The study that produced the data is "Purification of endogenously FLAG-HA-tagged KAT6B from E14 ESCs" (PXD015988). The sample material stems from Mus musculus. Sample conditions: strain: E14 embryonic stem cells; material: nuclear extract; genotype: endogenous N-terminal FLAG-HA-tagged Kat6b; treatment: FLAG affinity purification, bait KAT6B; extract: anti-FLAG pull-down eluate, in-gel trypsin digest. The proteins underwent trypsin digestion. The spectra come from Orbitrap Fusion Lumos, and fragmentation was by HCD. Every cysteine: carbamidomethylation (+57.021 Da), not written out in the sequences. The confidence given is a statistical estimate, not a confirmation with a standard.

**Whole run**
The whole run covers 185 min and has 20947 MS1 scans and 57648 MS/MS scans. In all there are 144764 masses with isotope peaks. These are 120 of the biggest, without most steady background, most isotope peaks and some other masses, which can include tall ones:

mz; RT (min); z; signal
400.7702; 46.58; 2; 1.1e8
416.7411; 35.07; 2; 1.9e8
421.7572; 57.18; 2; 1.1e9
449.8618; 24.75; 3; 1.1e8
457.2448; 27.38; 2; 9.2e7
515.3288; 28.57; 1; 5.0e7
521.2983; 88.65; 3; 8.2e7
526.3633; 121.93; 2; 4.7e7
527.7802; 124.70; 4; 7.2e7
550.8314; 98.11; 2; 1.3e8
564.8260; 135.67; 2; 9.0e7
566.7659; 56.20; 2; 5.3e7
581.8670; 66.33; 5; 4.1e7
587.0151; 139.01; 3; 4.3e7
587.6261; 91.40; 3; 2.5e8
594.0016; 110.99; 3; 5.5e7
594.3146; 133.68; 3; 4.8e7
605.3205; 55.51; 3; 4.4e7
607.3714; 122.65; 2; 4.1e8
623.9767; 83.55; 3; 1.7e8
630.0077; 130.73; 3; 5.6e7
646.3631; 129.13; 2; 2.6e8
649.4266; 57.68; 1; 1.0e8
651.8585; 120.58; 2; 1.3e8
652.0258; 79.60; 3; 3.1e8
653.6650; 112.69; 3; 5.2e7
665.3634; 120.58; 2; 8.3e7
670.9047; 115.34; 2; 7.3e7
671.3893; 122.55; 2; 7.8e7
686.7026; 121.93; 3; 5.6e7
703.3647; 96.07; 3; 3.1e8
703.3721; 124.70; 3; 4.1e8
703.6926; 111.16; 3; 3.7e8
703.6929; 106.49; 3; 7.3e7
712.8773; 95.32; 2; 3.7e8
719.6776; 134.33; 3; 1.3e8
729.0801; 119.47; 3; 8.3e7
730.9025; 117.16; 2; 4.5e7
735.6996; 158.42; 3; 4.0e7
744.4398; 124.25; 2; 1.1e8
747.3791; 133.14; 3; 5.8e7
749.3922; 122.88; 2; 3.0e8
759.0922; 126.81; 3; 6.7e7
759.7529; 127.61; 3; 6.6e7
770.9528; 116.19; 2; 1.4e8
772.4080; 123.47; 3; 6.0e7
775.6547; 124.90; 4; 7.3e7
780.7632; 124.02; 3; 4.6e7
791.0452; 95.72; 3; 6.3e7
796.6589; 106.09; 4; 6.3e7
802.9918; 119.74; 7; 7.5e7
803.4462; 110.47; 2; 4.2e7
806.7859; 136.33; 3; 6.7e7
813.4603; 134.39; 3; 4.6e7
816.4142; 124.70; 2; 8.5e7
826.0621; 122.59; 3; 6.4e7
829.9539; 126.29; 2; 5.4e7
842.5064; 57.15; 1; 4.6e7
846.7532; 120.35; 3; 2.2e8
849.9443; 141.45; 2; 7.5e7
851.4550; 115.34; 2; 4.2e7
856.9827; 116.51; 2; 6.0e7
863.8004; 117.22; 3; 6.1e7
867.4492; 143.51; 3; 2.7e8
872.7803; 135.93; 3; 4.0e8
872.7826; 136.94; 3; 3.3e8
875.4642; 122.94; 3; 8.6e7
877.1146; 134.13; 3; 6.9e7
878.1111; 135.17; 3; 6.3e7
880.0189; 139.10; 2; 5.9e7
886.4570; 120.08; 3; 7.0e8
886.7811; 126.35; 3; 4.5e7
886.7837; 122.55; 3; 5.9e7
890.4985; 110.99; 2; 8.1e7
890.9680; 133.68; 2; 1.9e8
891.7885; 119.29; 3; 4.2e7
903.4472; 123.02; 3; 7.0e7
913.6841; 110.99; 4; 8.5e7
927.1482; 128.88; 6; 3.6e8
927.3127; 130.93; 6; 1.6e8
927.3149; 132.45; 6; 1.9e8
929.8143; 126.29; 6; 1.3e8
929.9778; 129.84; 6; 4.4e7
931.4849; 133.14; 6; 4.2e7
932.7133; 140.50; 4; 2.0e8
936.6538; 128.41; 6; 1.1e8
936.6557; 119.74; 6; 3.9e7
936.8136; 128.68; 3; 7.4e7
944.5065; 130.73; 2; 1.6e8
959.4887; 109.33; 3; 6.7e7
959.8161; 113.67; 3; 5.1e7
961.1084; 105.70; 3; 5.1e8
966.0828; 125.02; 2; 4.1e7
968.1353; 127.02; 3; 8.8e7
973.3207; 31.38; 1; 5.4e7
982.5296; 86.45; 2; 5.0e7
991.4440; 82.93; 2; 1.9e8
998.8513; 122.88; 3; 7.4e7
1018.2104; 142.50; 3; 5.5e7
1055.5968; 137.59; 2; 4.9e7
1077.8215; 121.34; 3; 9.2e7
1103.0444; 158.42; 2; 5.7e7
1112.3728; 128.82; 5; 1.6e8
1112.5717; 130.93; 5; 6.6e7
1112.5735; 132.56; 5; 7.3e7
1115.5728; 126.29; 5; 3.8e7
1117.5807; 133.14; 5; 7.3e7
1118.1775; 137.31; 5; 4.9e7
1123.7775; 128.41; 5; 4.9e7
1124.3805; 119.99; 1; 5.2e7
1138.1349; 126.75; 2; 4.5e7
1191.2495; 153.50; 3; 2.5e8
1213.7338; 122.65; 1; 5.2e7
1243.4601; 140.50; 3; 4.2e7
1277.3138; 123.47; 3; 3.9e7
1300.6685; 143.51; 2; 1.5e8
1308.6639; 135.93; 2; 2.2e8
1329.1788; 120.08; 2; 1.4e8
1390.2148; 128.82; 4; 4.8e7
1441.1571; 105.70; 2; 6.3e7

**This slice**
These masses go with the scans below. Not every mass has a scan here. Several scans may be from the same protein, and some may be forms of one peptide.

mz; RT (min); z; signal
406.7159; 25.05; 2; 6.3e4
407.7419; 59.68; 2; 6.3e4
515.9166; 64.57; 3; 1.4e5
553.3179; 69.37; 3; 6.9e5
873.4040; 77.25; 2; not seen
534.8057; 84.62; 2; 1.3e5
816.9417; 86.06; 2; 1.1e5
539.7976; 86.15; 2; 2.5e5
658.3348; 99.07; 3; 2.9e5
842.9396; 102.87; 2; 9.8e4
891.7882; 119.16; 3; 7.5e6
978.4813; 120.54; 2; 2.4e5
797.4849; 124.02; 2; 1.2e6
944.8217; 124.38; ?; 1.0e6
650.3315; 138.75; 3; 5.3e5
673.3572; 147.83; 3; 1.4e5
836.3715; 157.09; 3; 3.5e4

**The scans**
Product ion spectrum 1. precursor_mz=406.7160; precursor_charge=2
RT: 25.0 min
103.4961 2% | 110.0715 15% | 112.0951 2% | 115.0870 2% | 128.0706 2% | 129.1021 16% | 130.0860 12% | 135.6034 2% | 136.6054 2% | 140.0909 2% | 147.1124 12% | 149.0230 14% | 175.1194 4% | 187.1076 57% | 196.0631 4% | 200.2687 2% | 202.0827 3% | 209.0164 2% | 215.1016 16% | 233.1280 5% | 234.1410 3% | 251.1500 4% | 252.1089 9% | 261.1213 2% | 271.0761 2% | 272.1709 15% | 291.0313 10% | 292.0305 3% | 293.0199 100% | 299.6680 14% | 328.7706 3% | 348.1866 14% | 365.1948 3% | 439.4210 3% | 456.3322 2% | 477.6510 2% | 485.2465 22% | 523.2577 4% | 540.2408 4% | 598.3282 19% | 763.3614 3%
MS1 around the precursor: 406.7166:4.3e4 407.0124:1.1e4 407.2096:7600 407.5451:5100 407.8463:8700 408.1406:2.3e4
Peak labels: 110.0715 imm H; 129.1021 y1-H2O; 130.0860 y1-NH3; 147.1124 y1; 187.1076 a2; 202.0827 internal NS; 215.1016 b2; 233.1280 b4^2; 234.1410 y2; 251.1500 internal IH; 252.1089 internal HN; 299.6680 y5^2; 348.1866 y3; 365.1948 internal IHN; 485.2465 y4; 598.3282 y5
Top hit: DVIHNSK (prob. 99%)
From: Monofunctional C1-tetrahydrofolate synthase, mitochondrial (Mthfd1l, Q3V3R1)

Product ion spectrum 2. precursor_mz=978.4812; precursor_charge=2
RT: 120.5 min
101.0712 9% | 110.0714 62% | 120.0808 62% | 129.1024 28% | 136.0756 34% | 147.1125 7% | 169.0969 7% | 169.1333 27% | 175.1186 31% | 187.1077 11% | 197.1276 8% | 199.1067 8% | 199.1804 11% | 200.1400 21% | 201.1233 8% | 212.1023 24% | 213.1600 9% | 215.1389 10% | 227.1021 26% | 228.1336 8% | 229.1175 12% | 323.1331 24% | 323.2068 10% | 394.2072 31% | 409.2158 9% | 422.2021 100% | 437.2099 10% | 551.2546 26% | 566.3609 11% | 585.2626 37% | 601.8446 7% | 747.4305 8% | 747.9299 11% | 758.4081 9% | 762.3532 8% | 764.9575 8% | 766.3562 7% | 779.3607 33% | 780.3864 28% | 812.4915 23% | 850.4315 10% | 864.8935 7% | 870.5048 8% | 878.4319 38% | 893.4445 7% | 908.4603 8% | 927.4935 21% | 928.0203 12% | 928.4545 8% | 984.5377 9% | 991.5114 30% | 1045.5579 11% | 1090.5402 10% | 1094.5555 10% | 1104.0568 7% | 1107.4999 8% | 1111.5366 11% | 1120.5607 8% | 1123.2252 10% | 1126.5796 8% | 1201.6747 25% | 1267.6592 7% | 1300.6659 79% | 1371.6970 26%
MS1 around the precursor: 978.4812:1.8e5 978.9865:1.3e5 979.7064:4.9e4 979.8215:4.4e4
Peak labels: 101.0712 imm Q; 110.0714 imm H; 120.0808 imm F; 136.0756 imm Y; 169.0969 internal AP; 169.1333 internal PV-CO; 175.1186 y1; 197.1276 internal PV; 199.1067 internal PE-CO; 212.1023 internal NP; 227.1021 internal PE; 323.1331 b3; 394.2072 a4; 422.2021 b4; 585.2626 b5; 780.3864 y6; 1090.5402 y8; 1300.6659 y10; 1371.6970 y11
Top hit: (pyro)-QNPVYAPLYFPEELHR (prob. 90%)
From: Heme oxygenase 1 (Hmox1, P14901)

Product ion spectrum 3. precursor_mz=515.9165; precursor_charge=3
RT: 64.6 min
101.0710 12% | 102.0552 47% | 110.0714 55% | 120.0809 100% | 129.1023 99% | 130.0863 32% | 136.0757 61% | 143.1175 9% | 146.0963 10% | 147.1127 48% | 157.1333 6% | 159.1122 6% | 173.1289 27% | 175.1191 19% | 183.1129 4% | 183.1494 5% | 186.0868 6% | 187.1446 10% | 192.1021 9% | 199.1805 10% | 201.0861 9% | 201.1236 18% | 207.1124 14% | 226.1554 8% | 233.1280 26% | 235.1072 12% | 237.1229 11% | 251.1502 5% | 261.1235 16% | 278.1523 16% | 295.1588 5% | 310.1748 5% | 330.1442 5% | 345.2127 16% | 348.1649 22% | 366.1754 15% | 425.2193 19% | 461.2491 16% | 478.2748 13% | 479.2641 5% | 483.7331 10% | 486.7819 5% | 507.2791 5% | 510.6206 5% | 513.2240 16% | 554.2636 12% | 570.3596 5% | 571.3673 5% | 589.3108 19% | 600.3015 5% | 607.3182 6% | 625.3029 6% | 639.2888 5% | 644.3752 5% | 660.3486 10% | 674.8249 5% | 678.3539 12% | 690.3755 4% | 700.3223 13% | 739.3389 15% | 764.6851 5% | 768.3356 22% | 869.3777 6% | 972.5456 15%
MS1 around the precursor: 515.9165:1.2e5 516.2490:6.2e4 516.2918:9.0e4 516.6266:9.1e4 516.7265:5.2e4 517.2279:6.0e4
Peak labels: 101.0710 imm Q; 102.0552 a1; 110.0714 imm H; 120.0809 imm F; 129.1023 y1-H2O; 130.0863 y1-NH3; 147.1127 y1; 186.0868 internal NA; 201.0861 internal AE; 201.1236 a2; 251.1502 internal HI; 261.1235 y2-NH3; 278.1523 y2; 295.1588 b5-H2O^2; 348.1649 b3-H2O; 366.1754 b3; 425.2193 y3; 461.2491 b4-H2O; 478.2748 internal VHIQ; 479.2641 b4; 554.2636 y4; 589.3108 b5-H2O; 607.3182 b5; 625.3029 y5; 660.3486 b6-H2O; 678.3539 b6; 700.3223 b12^2; 739.3389 y6
Top hit: EVHIQAENAEFMK (prob. 99%)
From: Heme oxygenase 1 (Hmox1, P14901)

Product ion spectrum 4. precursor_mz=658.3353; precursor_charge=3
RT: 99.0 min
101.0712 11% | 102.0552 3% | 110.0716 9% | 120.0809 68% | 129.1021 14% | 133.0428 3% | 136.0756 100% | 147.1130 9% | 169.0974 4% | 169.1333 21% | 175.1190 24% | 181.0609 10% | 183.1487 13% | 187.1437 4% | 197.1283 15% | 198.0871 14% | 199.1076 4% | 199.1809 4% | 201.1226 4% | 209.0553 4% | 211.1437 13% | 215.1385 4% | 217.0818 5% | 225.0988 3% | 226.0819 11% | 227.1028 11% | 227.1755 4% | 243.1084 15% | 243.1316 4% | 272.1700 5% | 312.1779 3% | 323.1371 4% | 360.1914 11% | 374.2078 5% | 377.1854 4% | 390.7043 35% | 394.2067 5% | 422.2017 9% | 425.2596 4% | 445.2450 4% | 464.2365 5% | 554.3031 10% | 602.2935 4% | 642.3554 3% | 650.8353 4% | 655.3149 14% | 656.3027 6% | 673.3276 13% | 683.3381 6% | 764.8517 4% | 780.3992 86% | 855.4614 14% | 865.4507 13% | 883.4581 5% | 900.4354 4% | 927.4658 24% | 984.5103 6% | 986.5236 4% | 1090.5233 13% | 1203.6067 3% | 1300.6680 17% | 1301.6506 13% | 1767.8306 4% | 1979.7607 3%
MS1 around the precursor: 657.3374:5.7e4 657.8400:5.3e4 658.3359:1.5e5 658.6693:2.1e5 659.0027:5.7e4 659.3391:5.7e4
Against scan 2, this peptide measures about 17.04 Da heavier. Shared peaks include scan 2's y1, y6, y8 and y10. Shifted by that mass: that scan's b5 to 602.2935.
Peak labels: 101.0712 a1; 102.0552 imm E; 110.0716 imm H; 120.0809 imm F; 136.0756 imm Y; 169.0974 internal AP; 169.1333 internal PV-CO; 175.1190 y1; 183.1487 internal PL-CO; 197.1283 internal PV; 199.1076 internal PE-CO; 211.1437 internal PL; 215.1385 internal EL-CO; 225.0988 b2-H2O; 226.0819 b2-NH3; 227.1028 internal PE; 243.1084 b2; 243.1316 internal EL; 312.1779 y2; 323.1371 b3-NH3; 360.1914 internal PVY; 374.2078 internal PLY; 390.7043 y6^2; 422.2017 b4-NH3; 425.2596 y3; 445.2450 internal YAPL; 464.2365 y7^2; 554.3031 y4; 602.2935 b5; 650.8353 y10^2; 655.3149 b6-H2O; 656.3027 b6-NH3; 673.3276 b6; 683.3381 y5; 780.3992 y6; 865.4507 b8-H2O; 883.4581 b8; 927.4658 y7; 1090.5233 y8; 1203.6067 y9; 1300.6680 y10
Top hit: QNPVYAPLYFPEELHR (prob. 99%)
From: Heme oxygenase 1 (Hmox1, P14901)

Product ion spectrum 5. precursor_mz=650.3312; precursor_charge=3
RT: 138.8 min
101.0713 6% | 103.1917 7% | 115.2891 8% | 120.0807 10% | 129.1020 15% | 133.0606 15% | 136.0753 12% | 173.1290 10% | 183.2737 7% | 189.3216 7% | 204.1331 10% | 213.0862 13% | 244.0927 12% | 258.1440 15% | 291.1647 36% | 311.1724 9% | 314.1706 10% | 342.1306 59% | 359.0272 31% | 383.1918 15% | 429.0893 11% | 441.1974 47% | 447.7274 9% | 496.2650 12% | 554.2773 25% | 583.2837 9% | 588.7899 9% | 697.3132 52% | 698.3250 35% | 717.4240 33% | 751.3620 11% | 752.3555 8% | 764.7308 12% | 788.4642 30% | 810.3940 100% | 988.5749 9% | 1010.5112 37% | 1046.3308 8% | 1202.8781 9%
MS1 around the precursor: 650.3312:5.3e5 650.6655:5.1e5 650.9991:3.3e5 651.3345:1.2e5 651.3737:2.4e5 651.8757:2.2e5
Peak labels: 101.0713 imm Q; 129.1020 y1-H2O; 136.0753 imm Y; 204.1331 y2; 258.1440 b3; 291.1647 y3; 342.1306 internal PDE; 383.1918 internal GIPD; 441.1974 internal PDEV; 554.2773 internal PDEVL; 697.3132 y6; 698.3250 b7; 810.3940 y7; 1010.5112 y9
Top hit: SGIPDEVLQSILDQYSGK (prob. 90%)
From: Zinc finger protein 281 (Znf281, Q99LI5)

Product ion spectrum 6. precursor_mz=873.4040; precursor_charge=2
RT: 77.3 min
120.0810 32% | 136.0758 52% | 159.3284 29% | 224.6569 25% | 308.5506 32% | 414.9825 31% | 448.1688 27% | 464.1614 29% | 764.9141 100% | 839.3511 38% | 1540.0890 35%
Peak labels: no ion series assigned
Top hit: not identified

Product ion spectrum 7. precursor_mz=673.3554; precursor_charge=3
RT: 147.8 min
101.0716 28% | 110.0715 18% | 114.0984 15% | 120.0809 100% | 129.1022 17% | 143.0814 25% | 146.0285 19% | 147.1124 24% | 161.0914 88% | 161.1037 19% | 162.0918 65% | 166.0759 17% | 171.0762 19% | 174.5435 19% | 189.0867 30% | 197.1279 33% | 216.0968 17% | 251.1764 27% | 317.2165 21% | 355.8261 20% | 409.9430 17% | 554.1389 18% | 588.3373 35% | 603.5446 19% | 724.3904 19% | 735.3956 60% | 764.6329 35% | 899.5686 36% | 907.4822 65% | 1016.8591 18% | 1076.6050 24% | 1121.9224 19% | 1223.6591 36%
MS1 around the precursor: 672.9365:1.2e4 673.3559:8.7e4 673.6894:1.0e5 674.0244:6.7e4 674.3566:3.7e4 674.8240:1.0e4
Peak labels: 101.0716 imm Q; 110.0715 imm H; 120.0809 imm F; 129.1022 y1-H2O; 143.0814 internal AA; 147.1124 y1; 161.0914 a2; 171.0762 b2-H2O; 189.0867 b2; 216.0968 internal SQ; 317.2165 y3; 588.3373 y6; 735.3956 y7; 1076.6050 y10; 1223.6591 y11
Top hit: TSQDLIHFLEVFAAEGLK (prob. 90%)
From: Alpha-catulin (Ctnnal1, O88327)

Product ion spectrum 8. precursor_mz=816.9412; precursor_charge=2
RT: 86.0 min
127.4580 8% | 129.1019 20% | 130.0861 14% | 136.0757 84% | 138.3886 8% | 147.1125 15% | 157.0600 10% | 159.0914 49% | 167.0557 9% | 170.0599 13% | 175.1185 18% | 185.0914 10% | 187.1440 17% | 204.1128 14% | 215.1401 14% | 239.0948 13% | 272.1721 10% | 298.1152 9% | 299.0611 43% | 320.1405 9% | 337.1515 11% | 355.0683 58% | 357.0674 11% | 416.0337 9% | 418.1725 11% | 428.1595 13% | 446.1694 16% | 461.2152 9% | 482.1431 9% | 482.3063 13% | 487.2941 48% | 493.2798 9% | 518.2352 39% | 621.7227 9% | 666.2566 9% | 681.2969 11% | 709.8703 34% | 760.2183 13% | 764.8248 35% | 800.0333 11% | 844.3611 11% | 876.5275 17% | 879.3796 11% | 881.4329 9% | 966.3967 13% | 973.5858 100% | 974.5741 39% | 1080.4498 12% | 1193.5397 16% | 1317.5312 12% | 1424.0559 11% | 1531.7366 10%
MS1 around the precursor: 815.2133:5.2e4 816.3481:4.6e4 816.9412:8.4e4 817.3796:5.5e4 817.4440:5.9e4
Peak labels: 175.1185 y1; 187.1440 a2; 215.1401 b2; 446.1694 internal PSTC; 482.3063 y4; 487.2941 y9^2; 709.8703 y13^2; 876.5275 y8; 973.5858 y9
Top hit: TIPSTCPPPSLPPIR (prob. 85%)
From: Developmental pluripotency-associated protein 2 (Dppa2, Q9CWH0)

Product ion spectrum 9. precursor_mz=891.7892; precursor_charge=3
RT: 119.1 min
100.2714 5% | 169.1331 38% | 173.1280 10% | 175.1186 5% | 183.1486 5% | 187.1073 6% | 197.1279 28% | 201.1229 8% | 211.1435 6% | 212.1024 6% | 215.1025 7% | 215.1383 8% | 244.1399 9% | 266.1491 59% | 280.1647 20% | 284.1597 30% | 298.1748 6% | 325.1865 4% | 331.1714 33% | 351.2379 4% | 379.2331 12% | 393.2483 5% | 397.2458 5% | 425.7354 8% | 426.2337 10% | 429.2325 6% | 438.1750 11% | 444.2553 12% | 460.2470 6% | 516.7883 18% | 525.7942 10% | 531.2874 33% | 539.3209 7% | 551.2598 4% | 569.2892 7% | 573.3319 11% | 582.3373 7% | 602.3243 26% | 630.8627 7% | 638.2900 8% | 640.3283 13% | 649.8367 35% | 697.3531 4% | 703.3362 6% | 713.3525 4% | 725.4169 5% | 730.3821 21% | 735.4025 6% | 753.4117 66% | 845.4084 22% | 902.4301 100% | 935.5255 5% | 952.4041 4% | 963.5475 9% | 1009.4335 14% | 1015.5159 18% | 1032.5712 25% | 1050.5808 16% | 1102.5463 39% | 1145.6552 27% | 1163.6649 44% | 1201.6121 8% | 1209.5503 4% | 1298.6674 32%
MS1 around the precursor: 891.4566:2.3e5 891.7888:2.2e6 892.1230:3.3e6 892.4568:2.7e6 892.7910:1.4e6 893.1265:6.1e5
Peak labels: no ion series assigned
Top hit: unknown

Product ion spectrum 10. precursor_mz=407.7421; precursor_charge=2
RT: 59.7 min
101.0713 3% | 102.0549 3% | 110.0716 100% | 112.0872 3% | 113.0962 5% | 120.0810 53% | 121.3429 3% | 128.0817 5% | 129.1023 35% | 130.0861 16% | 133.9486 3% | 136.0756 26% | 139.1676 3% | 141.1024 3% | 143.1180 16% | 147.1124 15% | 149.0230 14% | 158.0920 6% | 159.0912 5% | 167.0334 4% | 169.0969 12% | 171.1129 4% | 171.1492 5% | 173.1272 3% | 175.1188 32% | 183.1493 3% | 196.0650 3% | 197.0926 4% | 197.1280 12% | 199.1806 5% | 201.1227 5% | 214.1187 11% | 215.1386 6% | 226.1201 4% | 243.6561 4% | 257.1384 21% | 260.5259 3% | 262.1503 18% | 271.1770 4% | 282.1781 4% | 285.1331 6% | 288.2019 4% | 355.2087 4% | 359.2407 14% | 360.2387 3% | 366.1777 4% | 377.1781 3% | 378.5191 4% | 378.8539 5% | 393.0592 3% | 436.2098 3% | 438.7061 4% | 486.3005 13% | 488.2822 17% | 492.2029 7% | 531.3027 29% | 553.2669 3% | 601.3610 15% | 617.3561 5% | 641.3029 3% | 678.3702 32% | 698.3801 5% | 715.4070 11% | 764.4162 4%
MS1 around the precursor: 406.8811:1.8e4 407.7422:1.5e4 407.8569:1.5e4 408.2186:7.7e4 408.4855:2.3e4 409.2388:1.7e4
Peak labels: 102.0549 imm E; 112.0872 imm R-NH3; 158.0920 y1-NH3; 175.1188 y1; 197.0926 b2-NH3; 214.1187 b2; 271.1770 y2-NH3; 288.2019 y2; 359.2407 y3; 488.2822 y4; 601.3610 y5; 698.3801 y6-NH3; 715.4070 y6
Top hit: VNIEALR (prob. 95%)
From: Alpha-catulin (Ctnnal1, O88327) (or a close relative)

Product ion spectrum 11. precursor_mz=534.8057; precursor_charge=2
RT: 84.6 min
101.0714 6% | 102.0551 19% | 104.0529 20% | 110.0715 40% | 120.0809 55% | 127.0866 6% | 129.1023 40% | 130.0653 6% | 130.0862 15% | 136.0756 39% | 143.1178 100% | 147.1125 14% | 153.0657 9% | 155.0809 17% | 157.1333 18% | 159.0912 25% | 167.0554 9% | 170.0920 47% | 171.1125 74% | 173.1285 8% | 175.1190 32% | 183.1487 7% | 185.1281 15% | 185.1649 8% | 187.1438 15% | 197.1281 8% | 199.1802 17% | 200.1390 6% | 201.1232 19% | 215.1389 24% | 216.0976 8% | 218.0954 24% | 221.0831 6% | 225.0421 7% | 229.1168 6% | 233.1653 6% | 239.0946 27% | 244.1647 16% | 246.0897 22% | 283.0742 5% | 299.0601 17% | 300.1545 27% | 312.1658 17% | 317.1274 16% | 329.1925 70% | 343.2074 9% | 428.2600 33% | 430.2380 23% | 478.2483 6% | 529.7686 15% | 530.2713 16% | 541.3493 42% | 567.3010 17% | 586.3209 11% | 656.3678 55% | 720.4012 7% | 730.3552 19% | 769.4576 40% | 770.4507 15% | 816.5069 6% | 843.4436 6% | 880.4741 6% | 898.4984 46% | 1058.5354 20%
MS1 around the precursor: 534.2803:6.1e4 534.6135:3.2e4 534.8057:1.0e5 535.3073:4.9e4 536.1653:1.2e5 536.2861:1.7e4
Peak labels: 102.0551 imm E; 143.1178 a2; 171.1125 b2; 175.1190 y1; 300.1545 b3; 312.1658 y3-NH3; 329.1925 y3; 428.2600 y4; 541.3493 y5; 656.3678 y6; 769.4576 y7; 898.4984 y8
Top hit: AVELDLVPGR (prob. 99%)
From: Transcription initiation factor IIB (Gtf2b, P62915)
Probably co-isolated: NMALLSQLYHSPAR, 3+, precursor 534.28. Ions: 246.0897 b2; 317.1274 b3; 343.2074 y3; 430.2380 y4; 567.3010 y5; 843.4436 y7; 1058.5354 y9

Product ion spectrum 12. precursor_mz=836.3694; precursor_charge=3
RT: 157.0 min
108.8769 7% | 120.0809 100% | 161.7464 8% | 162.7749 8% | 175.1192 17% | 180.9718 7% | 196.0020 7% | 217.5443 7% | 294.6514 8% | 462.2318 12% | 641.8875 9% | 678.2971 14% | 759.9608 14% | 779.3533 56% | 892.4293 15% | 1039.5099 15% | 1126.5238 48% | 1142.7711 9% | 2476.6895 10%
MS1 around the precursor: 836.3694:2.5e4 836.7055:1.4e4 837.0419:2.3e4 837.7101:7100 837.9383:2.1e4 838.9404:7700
Peak labels: 120.0809 imm F; 175.1192 y1; 462.2318 y4; 678.2971 y6; 779.3533 y7; 892.4293 y8; 1039.5099 y9; 1126.5238 y10
Top hit: ECVQECVSEFISFITSEASER (prob. 90%)
From: Nuclear transcription factor Y subunit beta (Nfyb, P63139)

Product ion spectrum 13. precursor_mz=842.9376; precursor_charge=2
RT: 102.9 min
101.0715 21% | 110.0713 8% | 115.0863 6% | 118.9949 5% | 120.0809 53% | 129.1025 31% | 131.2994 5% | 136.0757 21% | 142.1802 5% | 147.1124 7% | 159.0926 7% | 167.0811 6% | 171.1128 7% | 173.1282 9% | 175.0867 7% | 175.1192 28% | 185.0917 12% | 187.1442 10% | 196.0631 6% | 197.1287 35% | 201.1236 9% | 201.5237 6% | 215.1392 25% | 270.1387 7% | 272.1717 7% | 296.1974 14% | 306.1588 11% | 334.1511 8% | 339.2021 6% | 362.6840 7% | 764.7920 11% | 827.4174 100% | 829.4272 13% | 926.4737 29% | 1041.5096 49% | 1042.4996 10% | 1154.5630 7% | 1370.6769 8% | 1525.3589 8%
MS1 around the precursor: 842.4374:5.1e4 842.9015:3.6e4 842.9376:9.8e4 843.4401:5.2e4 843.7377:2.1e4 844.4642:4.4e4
Peak labels: 159.0926 imm W; 167.0811 internal SP-H2O; 173.1282 internal TV-CO; 175.1192 y1; 185.0917 internal SP; 187.1442 a2; 197.1287 b2-H2O; 201.1236 internal TV; 215.1392 b2; 296.1974 b3-H2O; 827.4174 y7; 1041.5096 y9; 1370.6769 y12
Top hit: LTVTDLDVPNSPAWR selected as M+1 (prob. 90%)
From: Cadherin-3 (Cdh3, P10287)

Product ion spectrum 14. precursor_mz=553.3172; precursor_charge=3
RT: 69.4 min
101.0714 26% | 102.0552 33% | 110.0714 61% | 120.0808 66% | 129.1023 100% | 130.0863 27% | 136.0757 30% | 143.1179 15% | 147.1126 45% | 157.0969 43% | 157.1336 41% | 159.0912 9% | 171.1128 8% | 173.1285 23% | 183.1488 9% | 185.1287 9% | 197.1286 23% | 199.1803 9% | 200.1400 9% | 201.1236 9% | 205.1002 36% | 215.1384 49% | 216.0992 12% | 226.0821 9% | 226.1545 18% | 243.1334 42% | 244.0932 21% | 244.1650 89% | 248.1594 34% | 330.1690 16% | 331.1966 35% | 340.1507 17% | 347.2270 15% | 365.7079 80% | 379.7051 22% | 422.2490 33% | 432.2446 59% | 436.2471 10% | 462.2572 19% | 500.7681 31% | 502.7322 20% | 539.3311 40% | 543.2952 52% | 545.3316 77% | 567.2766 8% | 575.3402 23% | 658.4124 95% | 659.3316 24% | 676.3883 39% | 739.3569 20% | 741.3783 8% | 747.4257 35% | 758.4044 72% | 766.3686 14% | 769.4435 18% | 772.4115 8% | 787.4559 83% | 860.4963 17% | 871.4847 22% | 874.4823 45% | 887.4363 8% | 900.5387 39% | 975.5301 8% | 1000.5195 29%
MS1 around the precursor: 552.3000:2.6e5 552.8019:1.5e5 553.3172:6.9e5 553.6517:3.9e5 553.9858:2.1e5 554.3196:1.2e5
Peak labels: 102.0552 imm E; 129.1023 b2^2; 130.0863 y1-NH3; 147.1126 y1; 157.0969 y3-H2O^2; 197.1286 internal LT-H2O; 215.1384 internal LT; 226.1545 y2-H2O; 243.1334 internal LE; 244.1650 y2; 330.1690 b6^2; 331.1966 y3; 379.7051 b7^2; 432.2446 y4; 436.2471 b8^2; 500.7681 b9^2; 545.3316 y5; 658.4124 y6; 659.3316 b6; 741.3783 b7-NH3; 758.4044 b7; 769.4435 y7-H2O; 787.4559 y7; 871.4847 b8; 900.5387 y8
Top hit: KKEESGVLEILTSPK (prob. 99%)
From: Developmental pluripotency-associated protein 2 (Dppa2, Q9CWH0)

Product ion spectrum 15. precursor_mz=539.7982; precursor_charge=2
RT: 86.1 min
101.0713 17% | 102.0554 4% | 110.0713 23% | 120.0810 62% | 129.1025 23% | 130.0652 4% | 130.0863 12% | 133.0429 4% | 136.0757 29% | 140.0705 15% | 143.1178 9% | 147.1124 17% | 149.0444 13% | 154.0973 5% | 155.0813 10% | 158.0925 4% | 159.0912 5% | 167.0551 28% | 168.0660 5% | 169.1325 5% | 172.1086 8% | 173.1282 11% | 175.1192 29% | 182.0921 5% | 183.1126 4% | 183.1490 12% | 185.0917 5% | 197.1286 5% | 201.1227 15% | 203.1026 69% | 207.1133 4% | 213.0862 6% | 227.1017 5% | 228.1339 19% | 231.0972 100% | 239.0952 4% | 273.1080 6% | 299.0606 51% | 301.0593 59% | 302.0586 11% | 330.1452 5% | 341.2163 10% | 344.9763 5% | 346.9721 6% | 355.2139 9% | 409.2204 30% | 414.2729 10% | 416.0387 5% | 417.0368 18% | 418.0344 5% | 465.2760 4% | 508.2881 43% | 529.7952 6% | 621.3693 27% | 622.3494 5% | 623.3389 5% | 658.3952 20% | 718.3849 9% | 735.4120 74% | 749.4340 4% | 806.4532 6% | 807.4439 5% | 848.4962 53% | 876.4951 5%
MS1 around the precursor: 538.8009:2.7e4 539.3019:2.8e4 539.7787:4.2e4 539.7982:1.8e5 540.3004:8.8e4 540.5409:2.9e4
Peak labels: 102.0554 imm E; 120.0810 imm F; 158.0925 y1-NH3; 175.1192 y1; 203.1026 a2; 213.0862 b2-H2O; 228.1339 internal IN; 231.0972 b2; 341.2163 internal INL; 409.2204 y3; 508.2881 y4; 621.3693 y5; 718.3849 y6-NH3; 735.4120 y6; 848.4962 y7
Top hit: TEINLVSFR (prob. 99%)
From: Pre-mRNA-splicing factor CWC22 homolog (Cwc22, Q8C5N3)

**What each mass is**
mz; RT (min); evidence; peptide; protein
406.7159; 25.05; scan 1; DVIHNSK; Mthfd1l
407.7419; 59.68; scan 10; VNIEALR; Ctnnal1 (or a close relative)
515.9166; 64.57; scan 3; EVHIQAENAEFMK; Hmox1
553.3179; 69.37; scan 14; KKEESGVLEILTSPK; Dppa2
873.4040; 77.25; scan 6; unassigned; -
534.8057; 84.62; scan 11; AVELDLVPGR; Gtf2b
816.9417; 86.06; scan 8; TIPSTCPPPSLPPIR; Dppa2
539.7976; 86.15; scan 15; TEINLVSFR; Cwc22
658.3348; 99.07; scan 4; QNPVYAPLYFPEELHR; Hmox1
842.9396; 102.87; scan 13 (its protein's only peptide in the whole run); LTVTDLDVPNSPAWR selected as M+1; Cdh3 (rests on one peptide)
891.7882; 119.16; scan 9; unassigned; -
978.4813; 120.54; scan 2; (pyro)-QNPVYAPLYFPEELHR; Hmox1
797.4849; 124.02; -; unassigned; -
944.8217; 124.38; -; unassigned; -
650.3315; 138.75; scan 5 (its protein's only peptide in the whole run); SGIPDEVLQSILDQYSGK; Znf281 (rests on one peptide)
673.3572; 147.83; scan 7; TSQDLIHFLEVFAAEGLK; Ctnnal1
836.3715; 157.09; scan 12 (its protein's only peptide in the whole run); ECVQECVSEFISFITSEASER; Nfyb (rests on one peptide)

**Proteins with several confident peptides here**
- Scans 2, 3 and 4: 2 peptides of Heme oxygenase 1 (Hmox1, P14901). These scans cover residues 23-35 and 70-85 of its 289 residues.
- Scans 7 and 10: 2 peptides of Alpha-catulin (Ctnnal1, O88327). These scans cover residues 300-306 and 618-635 of its 731 residues. 1 of the peptides could also come from a close relative.
- Scans 8 and 14: 2 peptides of Developmental pluripotency-associated protein 2 (Dppa2, Q9CWH0). These scans cover residues 72-86 and 159-173 of its 301 residues.